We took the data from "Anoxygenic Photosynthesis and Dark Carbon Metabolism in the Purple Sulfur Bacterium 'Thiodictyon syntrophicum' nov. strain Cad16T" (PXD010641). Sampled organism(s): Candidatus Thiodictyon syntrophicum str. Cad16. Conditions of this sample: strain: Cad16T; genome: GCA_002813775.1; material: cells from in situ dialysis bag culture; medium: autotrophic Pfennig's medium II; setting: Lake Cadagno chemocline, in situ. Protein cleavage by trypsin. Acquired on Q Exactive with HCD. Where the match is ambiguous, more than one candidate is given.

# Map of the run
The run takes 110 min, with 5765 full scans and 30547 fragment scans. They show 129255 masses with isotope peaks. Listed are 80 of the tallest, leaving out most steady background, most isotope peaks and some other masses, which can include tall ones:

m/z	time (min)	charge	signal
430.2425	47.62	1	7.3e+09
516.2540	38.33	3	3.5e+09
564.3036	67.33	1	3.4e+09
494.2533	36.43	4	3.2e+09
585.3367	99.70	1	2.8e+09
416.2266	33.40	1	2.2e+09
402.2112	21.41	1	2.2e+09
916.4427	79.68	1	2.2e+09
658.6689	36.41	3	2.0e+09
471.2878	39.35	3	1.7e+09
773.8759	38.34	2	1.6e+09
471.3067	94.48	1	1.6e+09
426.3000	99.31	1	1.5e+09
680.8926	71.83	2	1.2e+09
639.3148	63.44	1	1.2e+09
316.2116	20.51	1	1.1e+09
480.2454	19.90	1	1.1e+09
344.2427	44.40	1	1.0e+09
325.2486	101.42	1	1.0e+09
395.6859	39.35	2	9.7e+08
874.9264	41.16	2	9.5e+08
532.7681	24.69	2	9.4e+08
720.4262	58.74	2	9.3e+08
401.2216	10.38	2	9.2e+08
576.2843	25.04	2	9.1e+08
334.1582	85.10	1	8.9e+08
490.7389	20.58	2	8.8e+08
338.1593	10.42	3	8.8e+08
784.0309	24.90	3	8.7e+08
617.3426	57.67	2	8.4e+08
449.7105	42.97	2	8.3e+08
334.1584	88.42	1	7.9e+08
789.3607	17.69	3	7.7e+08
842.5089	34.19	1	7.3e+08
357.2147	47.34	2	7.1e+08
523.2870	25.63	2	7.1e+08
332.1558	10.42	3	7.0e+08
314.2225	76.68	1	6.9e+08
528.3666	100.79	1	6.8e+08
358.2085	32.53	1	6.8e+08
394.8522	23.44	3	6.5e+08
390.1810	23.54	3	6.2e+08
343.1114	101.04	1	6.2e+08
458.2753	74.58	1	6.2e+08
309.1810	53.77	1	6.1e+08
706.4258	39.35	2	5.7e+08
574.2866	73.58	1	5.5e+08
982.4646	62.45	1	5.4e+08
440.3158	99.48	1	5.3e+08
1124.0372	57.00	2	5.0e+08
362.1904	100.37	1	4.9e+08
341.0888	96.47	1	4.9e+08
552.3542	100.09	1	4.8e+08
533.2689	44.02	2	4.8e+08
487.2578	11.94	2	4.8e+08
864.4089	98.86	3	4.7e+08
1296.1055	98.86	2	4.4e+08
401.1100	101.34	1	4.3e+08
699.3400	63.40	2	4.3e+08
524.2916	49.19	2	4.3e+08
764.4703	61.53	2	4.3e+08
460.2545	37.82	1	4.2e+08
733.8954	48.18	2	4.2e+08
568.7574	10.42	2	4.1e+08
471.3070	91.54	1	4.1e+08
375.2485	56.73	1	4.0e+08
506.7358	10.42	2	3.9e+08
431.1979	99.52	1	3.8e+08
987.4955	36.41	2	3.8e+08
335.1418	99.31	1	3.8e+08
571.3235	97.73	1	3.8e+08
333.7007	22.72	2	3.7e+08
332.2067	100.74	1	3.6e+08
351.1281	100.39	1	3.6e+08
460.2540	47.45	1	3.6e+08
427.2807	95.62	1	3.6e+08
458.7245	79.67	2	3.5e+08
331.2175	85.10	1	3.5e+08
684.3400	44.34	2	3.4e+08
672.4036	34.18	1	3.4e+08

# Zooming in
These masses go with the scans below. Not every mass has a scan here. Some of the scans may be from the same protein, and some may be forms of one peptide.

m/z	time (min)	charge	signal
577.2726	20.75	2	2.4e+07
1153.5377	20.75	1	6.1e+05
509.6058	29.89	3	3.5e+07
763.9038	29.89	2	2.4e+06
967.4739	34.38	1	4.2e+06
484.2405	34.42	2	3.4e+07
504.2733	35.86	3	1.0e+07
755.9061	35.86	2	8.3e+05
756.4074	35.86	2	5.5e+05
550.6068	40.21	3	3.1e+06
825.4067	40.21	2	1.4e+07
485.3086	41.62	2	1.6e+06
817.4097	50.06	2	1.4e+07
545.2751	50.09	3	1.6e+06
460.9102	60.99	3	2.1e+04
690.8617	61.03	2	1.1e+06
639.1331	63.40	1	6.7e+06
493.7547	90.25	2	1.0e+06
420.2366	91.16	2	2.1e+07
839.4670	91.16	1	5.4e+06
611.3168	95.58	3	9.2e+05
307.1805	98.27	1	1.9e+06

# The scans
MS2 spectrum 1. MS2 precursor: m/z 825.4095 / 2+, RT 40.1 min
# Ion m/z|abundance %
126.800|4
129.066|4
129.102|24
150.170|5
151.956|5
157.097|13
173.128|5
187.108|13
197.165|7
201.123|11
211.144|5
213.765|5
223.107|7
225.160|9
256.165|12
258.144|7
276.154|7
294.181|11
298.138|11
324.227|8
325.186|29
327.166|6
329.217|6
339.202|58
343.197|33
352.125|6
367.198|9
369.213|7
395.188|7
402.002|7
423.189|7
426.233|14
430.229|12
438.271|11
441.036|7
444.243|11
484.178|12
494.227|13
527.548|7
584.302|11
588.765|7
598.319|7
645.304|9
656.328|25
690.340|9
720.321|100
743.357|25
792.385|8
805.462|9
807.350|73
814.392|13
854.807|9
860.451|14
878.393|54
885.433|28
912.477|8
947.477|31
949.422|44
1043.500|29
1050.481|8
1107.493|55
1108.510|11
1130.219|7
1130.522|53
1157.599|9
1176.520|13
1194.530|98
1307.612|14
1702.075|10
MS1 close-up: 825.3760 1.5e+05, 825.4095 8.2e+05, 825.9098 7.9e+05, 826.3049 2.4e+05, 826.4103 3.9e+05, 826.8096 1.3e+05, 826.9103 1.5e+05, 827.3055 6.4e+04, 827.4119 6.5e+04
Annotation: 276.154: y2 +EK | 423.189: y3 +M(ox) | 494.227: y4 +A | 720.321: y6 +PE | 807.350: y7 +S | 878.393: y8 +A | 949.422: y9 +A | 1050.481: y10 +T | 1107.493: y11 +G | 1194.530: y12 +S | 1307.612: y13 +L | 157.097: b2 +GV | 256.165: b3 +V | 343.197: b4 +S | 258.144: y2-H2O | 430.229: y4-CH4SO | 656.328: y6-CH4SO | 743.357: y7-CH4SO | 814.392: y8-CH4SO | 885.433: y9-CH4SO | 1043.500: y11-CH4SO | 1176.520: y12-H2O | 588.765: y12-H2O^2+ | 645.304: y13-H2O^2+ | 325.186: b4-H2O | 438.271: b5-H2O | 912.477: b11-H2O | 129.102: a2 | 173.128: int(SL-CO) | 187.108: int(VS) | 201.123: int(SL) | 298.138: int(PEA) | 327.166: int(AASP)
Top hit: GVVSLSGTAASPEAM(ox)EK, confident

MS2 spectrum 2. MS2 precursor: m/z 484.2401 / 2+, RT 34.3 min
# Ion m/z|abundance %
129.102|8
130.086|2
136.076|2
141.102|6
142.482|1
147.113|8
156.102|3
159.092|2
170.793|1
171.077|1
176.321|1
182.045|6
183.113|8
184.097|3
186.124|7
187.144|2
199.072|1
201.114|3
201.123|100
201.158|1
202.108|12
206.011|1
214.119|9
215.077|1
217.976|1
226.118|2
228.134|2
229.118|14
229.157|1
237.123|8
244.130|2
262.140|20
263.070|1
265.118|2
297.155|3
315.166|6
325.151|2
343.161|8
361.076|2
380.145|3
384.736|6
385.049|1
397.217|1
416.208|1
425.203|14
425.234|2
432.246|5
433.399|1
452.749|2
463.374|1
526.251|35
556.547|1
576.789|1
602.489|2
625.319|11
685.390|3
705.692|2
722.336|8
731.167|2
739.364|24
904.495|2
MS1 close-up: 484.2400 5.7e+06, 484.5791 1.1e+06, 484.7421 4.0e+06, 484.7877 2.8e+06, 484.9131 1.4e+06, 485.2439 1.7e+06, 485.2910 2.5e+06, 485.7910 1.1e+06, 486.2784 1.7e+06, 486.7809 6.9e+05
Annotation: 147.113: y1 +K | 262.140: y2 +D | 425.203: y3 +Y | 526.251: y4 +T | 625.319: y5 +V | 739.364: y6 +N | 229.118: b2 +DL | 343.161: b3 +N | 129.102: y1-H2O | 130.086: y1-NH3 | 244.130: y2-H2O | 722.336: y6-NH3 | 325.151: b3-H2O | 201.123: a2 | 315.166: a3 | 186.124: int(NV-CO) | 214.119: int(NV) | 228.134: int(LN) | 237.123: int(TY-CO) | 265.118: int(TY) | 380.145: int(TYD) | 136.076: imm(Y)
Top hit: DLNVTYDK, confident

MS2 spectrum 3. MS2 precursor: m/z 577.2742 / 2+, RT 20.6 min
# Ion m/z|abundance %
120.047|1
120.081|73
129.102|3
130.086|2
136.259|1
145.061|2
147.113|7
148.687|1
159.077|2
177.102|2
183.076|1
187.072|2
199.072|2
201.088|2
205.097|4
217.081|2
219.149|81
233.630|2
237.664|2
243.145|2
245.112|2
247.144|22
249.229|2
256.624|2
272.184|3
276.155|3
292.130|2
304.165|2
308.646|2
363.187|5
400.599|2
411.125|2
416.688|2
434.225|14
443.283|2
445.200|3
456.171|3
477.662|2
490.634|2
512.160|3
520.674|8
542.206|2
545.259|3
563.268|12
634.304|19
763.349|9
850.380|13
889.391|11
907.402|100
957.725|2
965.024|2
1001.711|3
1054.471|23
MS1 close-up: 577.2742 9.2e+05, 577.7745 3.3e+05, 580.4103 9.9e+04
Annotation: 147.113: y1 +K | 276.155: y2 +E | 363.187: y3 +S | 434.225: y4 +A | 563.268: y5 +E | 634.304: y6 +A | 763.349: y7 +E | 850.380: y8 +S | 907.402: y9 +G | 1054.471: y10 +F | 247.144: b2 +VF | 304.165: b3 +G | 129.102: y1-H2O | 130.086: y1-NH3 | 545.259: y5-H2O | 416.688: y8-H2O^2+ | 889.391: y9-H2O | 445.200: y9-H2O^2+ | 219.149: a2 | 145.061: int(GS) | 159.077: int(AS) | 177.102: int(FG-CO) | 183.076: int(EA-H2O) | 199.072: int(SE-H2O) | 201.088: int(EA) | 205.097: int(FG) | 217.081: int(SE) | 292.130: int(FGS) | 120.081: imm(F)
Top hit: VFGSEAEASEK, confident

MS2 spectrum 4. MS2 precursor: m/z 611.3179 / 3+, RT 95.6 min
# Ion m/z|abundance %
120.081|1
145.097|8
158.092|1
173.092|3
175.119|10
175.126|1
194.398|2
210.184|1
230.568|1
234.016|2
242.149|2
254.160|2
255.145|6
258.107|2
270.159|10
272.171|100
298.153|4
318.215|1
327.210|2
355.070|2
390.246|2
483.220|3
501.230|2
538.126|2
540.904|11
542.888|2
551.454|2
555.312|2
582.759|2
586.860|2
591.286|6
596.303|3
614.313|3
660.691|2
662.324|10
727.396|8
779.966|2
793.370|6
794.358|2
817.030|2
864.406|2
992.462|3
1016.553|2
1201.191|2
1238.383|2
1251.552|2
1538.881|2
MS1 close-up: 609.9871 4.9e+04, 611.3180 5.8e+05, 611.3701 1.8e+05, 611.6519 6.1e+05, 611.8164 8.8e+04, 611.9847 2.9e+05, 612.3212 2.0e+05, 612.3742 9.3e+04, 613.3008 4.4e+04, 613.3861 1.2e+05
Annotation: 175.119: y1 +R | 272.171: y2 +P | 591.286: y5 +GFD | 662.324: y6 +A | 793.370: y7 +M | 864.406: y8 +A | 992.462: y9 +Q | 173.092: b2 +TA | 501.230: b6 | 614.313: b7 +L | 727.396: b8 +L | 158.092: y1-NH3 | 254.160: y2-H2O | 255.145: y2-NH3 | 483.220: b6-H2O | 596.303: b7-H2O | 145.097: a2 | 242.149: int(LQ) | 258.107: int(AAD) | 120.081: imm(F)
Top hit: TAADAALLLQAMAGFDPR, confident

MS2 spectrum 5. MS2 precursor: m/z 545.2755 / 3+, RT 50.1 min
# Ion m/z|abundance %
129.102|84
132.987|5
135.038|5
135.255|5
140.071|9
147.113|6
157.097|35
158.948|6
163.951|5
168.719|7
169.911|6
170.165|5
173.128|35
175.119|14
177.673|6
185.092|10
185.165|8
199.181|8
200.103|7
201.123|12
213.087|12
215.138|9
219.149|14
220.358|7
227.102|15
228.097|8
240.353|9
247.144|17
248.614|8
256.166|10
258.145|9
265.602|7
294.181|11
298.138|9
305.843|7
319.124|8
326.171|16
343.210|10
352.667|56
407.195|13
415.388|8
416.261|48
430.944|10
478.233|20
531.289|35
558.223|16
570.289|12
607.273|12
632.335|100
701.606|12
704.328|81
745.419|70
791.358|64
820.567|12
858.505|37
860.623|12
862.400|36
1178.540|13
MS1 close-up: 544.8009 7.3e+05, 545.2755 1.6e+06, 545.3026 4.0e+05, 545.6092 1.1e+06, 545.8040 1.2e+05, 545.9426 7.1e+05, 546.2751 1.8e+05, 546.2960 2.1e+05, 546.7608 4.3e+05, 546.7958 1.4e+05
Relative to scan 1, the neutral mass is about 16.00 Da lighter. The peaks in common include that scan's b2 and b3. Moved by the same mass: scan 1's y3 to 407.195, y4 to 478.233, y6 to 704.328, y7 to 791.358, y8 to 862.400.
Annotation: 147.113: y1 +K | 407.195: y3 +ME | 478.233: y4 +A | 607.273: y5 +E | 704.328: y6 +P | 352.667: y6^2+ | 791.358: y7 +S | 862.400: y8 +A | 1178.540: y12 | 157.097: b2 +GV | 256.166: b3 +V | 258.145: y2-H2O | 129.102: a2 | 298.138: int(PEA) | 558.223: int(PEAME)
Top hit: GVVSLSGTAASPEAMEK, confident
Probably mixed in: ETLLTDVAAR (2+), giving 175.119: y1 | 416.261: y4 | 531.289: y5 | 632.335: y6 | 745.419: y7 | 858.505: y8

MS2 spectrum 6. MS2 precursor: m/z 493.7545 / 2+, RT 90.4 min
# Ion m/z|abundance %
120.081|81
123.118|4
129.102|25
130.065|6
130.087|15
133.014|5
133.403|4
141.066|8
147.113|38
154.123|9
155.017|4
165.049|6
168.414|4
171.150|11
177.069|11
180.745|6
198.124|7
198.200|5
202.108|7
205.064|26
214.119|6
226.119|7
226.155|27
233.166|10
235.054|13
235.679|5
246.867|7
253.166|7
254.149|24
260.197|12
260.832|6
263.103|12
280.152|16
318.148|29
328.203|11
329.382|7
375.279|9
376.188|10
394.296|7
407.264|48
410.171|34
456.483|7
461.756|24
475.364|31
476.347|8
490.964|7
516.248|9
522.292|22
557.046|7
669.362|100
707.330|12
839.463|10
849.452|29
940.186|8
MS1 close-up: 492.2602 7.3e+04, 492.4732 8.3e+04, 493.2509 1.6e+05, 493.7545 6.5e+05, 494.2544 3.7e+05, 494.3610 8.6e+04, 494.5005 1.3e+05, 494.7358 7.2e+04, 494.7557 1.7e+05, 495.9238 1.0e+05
Annotation: 147.113: y1 +K | 260.197: y2 +L | 407.264: y3 +F | 522.292: y4 +D | 669.362: y5 +F | 839.463: y7 +GL | 205.064: b2 +M(ox)G | 318.148: b3 +L | 129.102: y1-H2O | 130.087: y1-NH3 | 141.066: b2-CH4SO | 254.149: b3-CH4SO | 516.248: b5-CH4SO | 177.069: a2 | 461.756: parent-CH4SO^2+ | 263.103: int(FD) | 376.188: int(LFD) | 410.171: int(FDF) | 120.081: imm(F)
Top hit: M(ox)GLFDFLK, confident

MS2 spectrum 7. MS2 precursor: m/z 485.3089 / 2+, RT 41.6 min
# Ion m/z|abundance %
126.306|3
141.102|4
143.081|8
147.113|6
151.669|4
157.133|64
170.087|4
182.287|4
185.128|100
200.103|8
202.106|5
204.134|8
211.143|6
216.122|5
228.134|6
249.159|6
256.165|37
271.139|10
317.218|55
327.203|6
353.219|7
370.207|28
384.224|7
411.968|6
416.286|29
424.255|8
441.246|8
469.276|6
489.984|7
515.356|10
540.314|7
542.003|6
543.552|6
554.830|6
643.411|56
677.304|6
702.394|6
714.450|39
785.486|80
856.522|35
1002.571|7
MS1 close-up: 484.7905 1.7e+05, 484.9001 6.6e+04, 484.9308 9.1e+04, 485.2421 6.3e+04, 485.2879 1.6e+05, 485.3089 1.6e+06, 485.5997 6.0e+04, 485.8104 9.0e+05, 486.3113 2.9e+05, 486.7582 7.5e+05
Annotation: 147.113: y1 +K | 204.134: y2 +G | 317.218: y3 +L | 416.286: y4 +V | 515.356: y5 +V | 643.411: y7 +GA | 714.450: y8 +A | 785.486: y9 +A | 856.522: y10 +A | 185.128: b2 +LA | 256.165: b3 +A | 327.203: b4 +A | 384.224: b5 +G | 157.133: a2 | 143.081: int(AA) | 200.103: int(AAG) | 228.134: int(GAV) | 271.139: int(AAAG)
Top hit: LAAAGAVVLGK, confident

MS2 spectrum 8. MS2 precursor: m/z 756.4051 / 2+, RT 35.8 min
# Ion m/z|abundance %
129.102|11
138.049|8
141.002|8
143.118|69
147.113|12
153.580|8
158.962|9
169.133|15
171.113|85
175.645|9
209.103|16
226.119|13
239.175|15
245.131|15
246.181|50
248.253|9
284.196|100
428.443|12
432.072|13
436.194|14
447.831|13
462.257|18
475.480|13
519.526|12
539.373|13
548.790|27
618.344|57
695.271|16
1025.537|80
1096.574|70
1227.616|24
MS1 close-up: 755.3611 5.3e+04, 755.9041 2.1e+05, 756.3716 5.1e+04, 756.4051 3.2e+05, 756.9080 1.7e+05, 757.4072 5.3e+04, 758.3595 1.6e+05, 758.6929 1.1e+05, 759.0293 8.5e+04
Annotation: 147.113: y1 +K | 246.181: y2 +V | 462.257: y4 +SE | 618.344: y6 +GV | 1025.537: y10 | 1096.574: y11 +A | 548.790: y11^2+ | 1227.616: y12 +M | 171.113: b2 +AV | 284.196: b3 +L | 129.102: y1-H2O | 143.118: a2 | 245.131: int(LM)
Top hit: AVLMAGNVHGVSEVK picked at isotope +1, confident

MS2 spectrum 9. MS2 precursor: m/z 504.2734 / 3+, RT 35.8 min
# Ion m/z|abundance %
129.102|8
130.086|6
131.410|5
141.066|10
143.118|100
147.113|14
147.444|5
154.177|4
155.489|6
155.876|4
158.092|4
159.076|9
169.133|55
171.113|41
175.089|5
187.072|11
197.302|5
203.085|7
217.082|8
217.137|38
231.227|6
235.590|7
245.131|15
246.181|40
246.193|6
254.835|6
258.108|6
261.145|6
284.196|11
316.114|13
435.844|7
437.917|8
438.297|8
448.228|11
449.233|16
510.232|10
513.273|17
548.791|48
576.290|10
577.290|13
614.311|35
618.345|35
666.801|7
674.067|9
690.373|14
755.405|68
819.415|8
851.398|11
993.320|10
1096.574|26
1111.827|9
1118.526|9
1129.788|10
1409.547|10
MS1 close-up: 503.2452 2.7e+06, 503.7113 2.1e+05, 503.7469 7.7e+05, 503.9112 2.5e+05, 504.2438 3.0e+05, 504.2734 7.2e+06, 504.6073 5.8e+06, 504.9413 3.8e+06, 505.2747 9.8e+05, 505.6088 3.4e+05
Annotation: 147.113: y1 +K | 246.181: y2 +V | 618.345: y6 | 755.405: y7 +H | 513.273: y10^2+ +GNV | 1096.574: y11 +A | 548.791: y11^2+ | 614.311: y12^2+ +M | 171.113: b2 +AV | 284.196: b3 +L | 129.102: y1-H2O | 130.086: y1-NH3 | 143.118: a2 | 175.089: int(MA-CO) | 203.085: int(MA) | 217.082: int(SE) | 217.137: int(LM-CO) | 245.131: int(LM)
Top hit: AVLMAGNVHGVSEVK, confident

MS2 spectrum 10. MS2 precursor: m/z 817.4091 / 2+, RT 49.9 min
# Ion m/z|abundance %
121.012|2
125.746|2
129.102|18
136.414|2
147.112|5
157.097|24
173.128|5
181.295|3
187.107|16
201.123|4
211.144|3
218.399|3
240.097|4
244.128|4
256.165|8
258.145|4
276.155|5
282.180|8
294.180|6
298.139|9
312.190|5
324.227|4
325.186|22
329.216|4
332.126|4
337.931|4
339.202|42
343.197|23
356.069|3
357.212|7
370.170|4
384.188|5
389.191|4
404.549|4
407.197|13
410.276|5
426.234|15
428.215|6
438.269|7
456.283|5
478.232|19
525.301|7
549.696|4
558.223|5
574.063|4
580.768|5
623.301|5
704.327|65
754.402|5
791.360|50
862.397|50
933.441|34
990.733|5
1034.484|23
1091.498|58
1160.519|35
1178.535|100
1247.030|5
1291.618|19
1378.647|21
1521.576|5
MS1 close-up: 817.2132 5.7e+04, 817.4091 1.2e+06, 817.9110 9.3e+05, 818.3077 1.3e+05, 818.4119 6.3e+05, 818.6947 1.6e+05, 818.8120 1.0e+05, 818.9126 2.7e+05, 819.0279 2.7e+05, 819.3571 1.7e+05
The same neutral mass as scan 5, at another charge and at about the same time. Shared peaks include that scan's b3, y1, y3, y4, y6, y7, y8 and y12.
Annotation: 147.112: y1 +K | 276.155: y2 +E | 407.197: y3 +M | 478.232: y4 +A | 704.327: y6 +PE | 791.360: y7 +S | 862.397: y8 +A | 933.441: y9 +A | 1034.484: y10 +T | 1091.498: y11 +G | 1178.535: y12 +S | 1291.618: y13 +L | 1378.647: y14 +S | 157.097: b2 +GV | 256.165: b3 +V | 343.197: b4 +S | 456.283: b5 +L | 258.145: y2-H2O | 1160.519: y12-H2O | 580.768: y12-H2O^2+ | 325.186: b4-H2O | 438.269: b5-H2O | 525.301: b6-H2O | 754.402: b9-H2O | 129.102: a2 | 173.128: int(SL-CO) | 187.107: int(VS) | 201.123: int(SL) | 244.128: int(TAA) | 298.139: int(PEA) | 332.126: int(EAM) | 558.223: int(PEAME)
Top hit: GVVSLSGTAASPEAMEK, confident

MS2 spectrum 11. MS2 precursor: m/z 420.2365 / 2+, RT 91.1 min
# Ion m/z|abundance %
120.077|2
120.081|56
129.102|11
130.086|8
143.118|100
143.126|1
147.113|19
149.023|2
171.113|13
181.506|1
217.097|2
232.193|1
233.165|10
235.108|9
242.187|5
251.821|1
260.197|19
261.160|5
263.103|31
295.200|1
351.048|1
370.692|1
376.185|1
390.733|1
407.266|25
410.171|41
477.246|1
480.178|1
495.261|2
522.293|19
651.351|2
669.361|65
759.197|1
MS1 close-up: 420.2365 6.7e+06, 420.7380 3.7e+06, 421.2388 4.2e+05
Against scan 6, this peptide measures about 147.04 Da lighter. Recurring here: that scan's y1, y2, y3, y4 and y5. Moved by the same mass: scan 6's b3 to 171.113 (b2 here).
Annotation: 147.113: y1 +K | 260.197: y2 +L | 407.266: y3 +F | 522.293: y4 +D | 669.361: y5 +F | 171.113: b2 +GL | 129.102: y1-H2O | 130.086: y1-NH3 | 242.187: y2-H2O | 651.351: y5-H2O | 143.118: a2 | 233.165: int(LF-CO) | 235.108: int(FD-CO) | 261.160: int(LF) | 263.103: int(FD) | 376.185: int(LFD) | 410.171: int(FDF) | 120.081: imm(F)
Top hit: GLFDFLK, confident

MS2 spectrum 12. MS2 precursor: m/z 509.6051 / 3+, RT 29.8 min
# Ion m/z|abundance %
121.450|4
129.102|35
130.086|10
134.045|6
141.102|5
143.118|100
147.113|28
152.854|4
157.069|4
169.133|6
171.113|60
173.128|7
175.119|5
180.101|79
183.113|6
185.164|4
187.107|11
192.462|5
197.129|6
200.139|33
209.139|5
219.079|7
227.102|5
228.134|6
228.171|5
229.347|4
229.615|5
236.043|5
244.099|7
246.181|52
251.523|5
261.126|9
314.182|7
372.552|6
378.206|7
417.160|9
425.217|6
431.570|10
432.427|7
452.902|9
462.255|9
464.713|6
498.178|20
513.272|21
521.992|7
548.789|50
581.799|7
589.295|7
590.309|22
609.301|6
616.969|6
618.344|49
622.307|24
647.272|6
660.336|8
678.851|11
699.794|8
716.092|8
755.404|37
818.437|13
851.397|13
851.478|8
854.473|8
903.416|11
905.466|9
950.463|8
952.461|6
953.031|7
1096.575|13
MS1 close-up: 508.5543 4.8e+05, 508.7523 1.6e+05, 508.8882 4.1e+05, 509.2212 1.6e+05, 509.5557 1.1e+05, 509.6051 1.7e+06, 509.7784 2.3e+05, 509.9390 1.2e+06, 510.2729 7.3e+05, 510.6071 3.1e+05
Relative to scan 9, the neutral mass is about 16.00 Da heavier. Shared peaks include that scan's b2, y1, y2, y6, y7, y10^2+, y11 and y11^2+. Moved by the same mass, divided by the ion's charge: that scan's y12^2+ to 622.307.
Annotation: 147.113: y1 +K | 246.181: y2 +V | 462.255: y4 +SE | 618.344: y6 +GV | 755.404: y7 +H | 378.206: y7^2+ | 854.473: y8 +V | 513.272: y10^2+ +GN | 1096.575: y11 +A | 548.789: y11^2+ | 622.307: y12^2+ +M(ox) | 678.851: y13^2+ +L | 452.902: y13^3+ | 171.113: b2 +AV | 129.102: y1-H2O | 130.086: y1-NH3 | 228.171: y2-H2O | 590.309: y12-CH4SO^2+ | 143.118: a2 | 187.107: int(VS) | 219.079: int(M(ox)A) | 261.126: int(LM(ox))
Top hit: AVLM(ox)AGNVHGVSEVK, confident

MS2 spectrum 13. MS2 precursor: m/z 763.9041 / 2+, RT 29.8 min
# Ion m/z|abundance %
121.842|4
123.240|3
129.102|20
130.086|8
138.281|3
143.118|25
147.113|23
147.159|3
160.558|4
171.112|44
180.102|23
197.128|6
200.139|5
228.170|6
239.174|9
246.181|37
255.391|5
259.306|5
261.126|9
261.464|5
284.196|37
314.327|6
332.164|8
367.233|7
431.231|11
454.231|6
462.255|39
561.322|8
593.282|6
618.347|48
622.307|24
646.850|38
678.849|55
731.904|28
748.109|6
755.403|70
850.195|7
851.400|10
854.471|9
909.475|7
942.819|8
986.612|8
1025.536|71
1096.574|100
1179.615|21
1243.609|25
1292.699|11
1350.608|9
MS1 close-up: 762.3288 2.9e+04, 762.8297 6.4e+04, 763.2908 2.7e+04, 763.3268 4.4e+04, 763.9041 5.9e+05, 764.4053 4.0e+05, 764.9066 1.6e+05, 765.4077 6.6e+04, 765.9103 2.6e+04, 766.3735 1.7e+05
The same neutral mass as scan 12, in a different charge state and at about the same time. Recurring here: that scan's y2, y4, y6, y7, y8, y11, y12^2+ and y13^2+.
Annotation: 147.113: y1 +K | 246.181: y2 +V | 462.255: y4 +SE | 561.322: y5 +V | 618.347: y6 +G | 755.403: y7 +H | 854.471: y8 +V | 1025.536: y10 +GN | 1096.574: y11 +A | 1243.609: y12 +M(ox) | 622.307: y12^2+ | 678.849: y13^2+ +L | 171.112: b2 +AV | 284.196: b3 +L | 431.231: b4 +M(ox) | 129.102: y1-H2O | 130.086: y1-NH3 | 228.170: y2-H2O | 1179.615: y12-CH4SO | 1292.699: y13-CH4SO | 646.850: y13-CH4SO^2+ | 367.233: b4-CH4SO | 143.118: a2 | 731.904: parent-CH4SO^2+ | 261.126: int(LM(ox)) | 332.164: int(LM(ox)A)
Top hit: AVLM(ox)AGNVHGVSEVK, confident

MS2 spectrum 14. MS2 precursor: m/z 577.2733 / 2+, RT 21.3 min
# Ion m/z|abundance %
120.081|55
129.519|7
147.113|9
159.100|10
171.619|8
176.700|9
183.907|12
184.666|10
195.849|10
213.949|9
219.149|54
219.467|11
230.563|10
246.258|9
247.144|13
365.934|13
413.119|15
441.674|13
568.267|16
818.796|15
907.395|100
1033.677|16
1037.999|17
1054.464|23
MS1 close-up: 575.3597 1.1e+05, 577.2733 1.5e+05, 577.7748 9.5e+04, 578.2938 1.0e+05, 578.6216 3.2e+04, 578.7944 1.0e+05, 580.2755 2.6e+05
Same precursor as scan 3. Recurring here: that scan's b2, y1, y9 and y10.
Annotation: 147.113: y1 +K | 907.395: y9 | 1054.464: y10 +F | 247.144: b2 +VF | 219.149: a2 | 568.267: parent-H2O^2+ | 120.081: imm(F)
Top hit: VFGSEAEASEK, probable

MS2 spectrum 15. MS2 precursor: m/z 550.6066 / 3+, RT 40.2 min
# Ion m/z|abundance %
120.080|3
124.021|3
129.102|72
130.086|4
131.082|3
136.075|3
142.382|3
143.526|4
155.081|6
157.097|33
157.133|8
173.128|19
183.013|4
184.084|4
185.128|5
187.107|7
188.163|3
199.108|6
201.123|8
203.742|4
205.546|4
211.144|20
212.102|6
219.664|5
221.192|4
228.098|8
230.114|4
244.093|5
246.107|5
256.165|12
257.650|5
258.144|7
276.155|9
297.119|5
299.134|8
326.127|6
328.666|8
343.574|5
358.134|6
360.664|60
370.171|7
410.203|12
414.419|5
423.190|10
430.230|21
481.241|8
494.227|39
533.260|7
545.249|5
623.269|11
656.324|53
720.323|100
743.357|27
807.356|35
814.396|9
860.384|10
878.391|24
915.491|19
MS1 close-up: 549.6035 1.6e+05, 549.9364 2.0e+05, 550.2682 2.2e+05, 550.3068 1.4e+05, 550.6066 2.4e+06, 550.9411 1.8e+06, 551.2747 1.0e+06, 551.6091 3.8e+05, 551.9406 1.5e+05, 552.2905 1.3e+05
The same neutral mass as scan 1, in a different charge state and at about the same time. Recurring here: that scan's b2, b3, y2, y3, y4, y6, y7 and y8.
Annotation: 276.155: y2 +EK | 423.190: y3 +M(ox) | 494.227: y4 +A | 623.269: y5 +E | 720.323: y6 +P | 360.664: y6^2+ | 807.356: y7 +S | 878.391: y8 +A | 157.097: b2 +GV | 256.165: b3 +V | 130.086: y1-NH3 | 258.144: y2-H2O | 430.230: y4-CH4SO | 656.324: y6-CH4SO | 328.666: y6-CH4SO^2+ | 743.357: y7-CH4SO | 814.396: y8-CH4SO | 860.384: y8-H2O | 545.249: y11-H2O^2+ | 129.102: a2 | 173.128: int(SL-CO) | 187.107: int(VS) | 201.123: int(SL) | 212.102: int(GTA-H2O) | 228.098: int(SGT-H2O) | 230.114: int(GTA) | 246.107: int(SGT)
Top hit: GVVSLSGTAASPEAM(ox)EK, confident

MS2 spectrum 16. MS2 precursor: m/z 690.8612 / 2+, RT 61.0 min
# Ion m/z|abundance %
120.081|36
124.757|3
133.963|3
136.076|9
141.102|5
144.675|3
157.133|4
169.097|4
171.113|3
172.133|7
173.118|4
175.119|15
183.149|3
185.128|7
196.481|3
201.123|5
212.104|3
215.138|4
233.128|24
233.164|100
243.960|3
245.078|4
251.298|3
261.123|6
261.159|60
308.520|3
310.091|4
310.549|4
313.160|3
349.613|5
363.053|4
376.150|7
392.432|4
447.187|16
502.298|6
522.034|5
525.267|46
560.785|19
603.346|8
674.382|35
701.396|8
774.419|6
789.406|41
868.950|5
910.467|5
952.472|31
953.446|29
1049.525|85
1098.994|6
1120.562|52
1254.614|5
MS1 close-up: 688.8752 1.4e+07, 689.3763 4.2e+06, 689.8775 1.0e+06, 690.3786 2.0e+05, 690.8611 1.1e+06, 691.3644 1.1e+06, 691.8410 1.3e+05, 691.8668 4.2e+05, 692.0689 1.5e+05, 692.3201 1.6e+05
Annotation: 175.119: y1 +R | 502.298: y4 +VVE | 603.346: y5 +T | 674.382: y6 +A | 789.406: y7 +D | 952.472: y8 +Y | 1049.525: y9 +P | 525.267: y9^2+ | 1120.562: y10 +A | 560.785: y10^2+ | 261.159: b2 +FI | 233.164: a2 | 141.102: int(AP-CO) | 157.133: int(IA-CO) | 169.097: int(AP) | 185.128: int(IA) | 201.123: int(TV) | 233.128: int(PY-CO) | 261.123: int(PY) | 376.150: int(PYD) | 447.187: int(APYD) | 120.081: imm(F) | 136.076: imm(Y)
Top hit: FIAPYDATVVER, confident

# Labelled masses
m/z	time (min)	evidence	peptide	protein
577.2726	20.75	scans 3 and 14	VFGSEAEASEK	Potassium binding protein Kbp (A0A2K8UCZ6)
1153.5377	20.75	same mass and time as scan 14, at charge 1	VFGSEAEASEK	Potassium binding protein Kbp (A0A2K8UCZ6)
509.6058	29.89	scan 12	AVLM(ox)AGNVHGVSEVK	Potassium binding protein Kbp (A0A2K8UCZ6)
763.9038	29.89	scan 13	AVLM(ox)AGNVHGVSEVK	Potassium binding protein Kbp (A0A2K8UCZ6)
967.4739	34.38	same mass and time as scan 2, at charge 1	DLNVTYDK	Potassium binding protein Kbp (A0A2K8UCZ6)
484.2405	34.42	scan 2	DLNVTYDK	Potassium binding protein Kbp (A0A2K8UCZ6)
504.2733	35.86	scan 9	AVLMAGNVHGVSEVK	Potassium binding protein Kbp (A0A2K8UCZ6)
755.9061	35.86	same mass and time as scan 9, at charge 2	AVLMAGNVHGVSEVK	Potassium binding protein Kbp (A0A2K8UCZ6)
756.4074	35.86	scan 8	AVLMAGNVHGVSEVK picked at isotope +1	Potassium binding protein Kbp (A0A2K8UCZ6)
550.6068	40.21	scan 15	GVVSLSGTAASPEAM(ox)EK	Potassium binding protein Kbp (A0A2K8UCZ6)
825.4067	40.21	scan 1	GVVSLSGTAASPEAM(ox)EK	Potassium binding protein Kbp (A0A2K8UCZ6)
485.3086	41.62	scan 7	LAAAGAVVLGK	gatA
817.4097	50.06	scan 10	GVVSLSGTAASPEAMEK	Potassium binding protein Kbp (A0A2K8UCZ6)
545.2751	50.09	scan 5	GVVSLSGTAASPEAMEK	Potassium binding protein Kbp (A0A2K8UCZ6)
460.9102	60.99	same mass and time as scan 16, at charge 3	FIAPYDATVVER	gatA
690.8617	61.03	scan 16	FIAPYDATVVER	gatA
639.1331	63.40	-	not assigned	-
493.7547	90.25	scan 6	M(ox)GLFDFLK	Potassium binding protein Kbp (A0A2K8UCZ6)
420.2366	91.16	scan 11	GLFDFLK	Potassium binding protein Kbp (A0A2K8UCZ6)
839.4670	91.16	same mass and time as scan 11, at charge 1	GLFDFLK	Potassium binding protein Kbp (A0A2K8UCZ6)
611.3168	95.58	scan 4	TAADAALLLQAMAGFDPR	gatA
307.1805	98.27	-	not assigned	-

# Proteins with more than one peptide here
- Scans 1, 2, 3, 5, 6, 8, 9, 10, 11, 12, 13, 14 and 15: 6 peptides of Potassium binding protein Kbp (THSYN_22290, A0A2K8UCZ6, Candidatus Thiodictyon). These scans cover residues 1-8, 14-24 and 38-77 of its 145 residues.
- Scans 4, 7 and 16: 3 peptides of Glutamyl-tRNA(Gln) amidotransferase subunit A (gatA, A0A2K8UDT1, Candidatus Thiodictyon). These scans cover residues 96-118 and 216-233 of its 485 residues.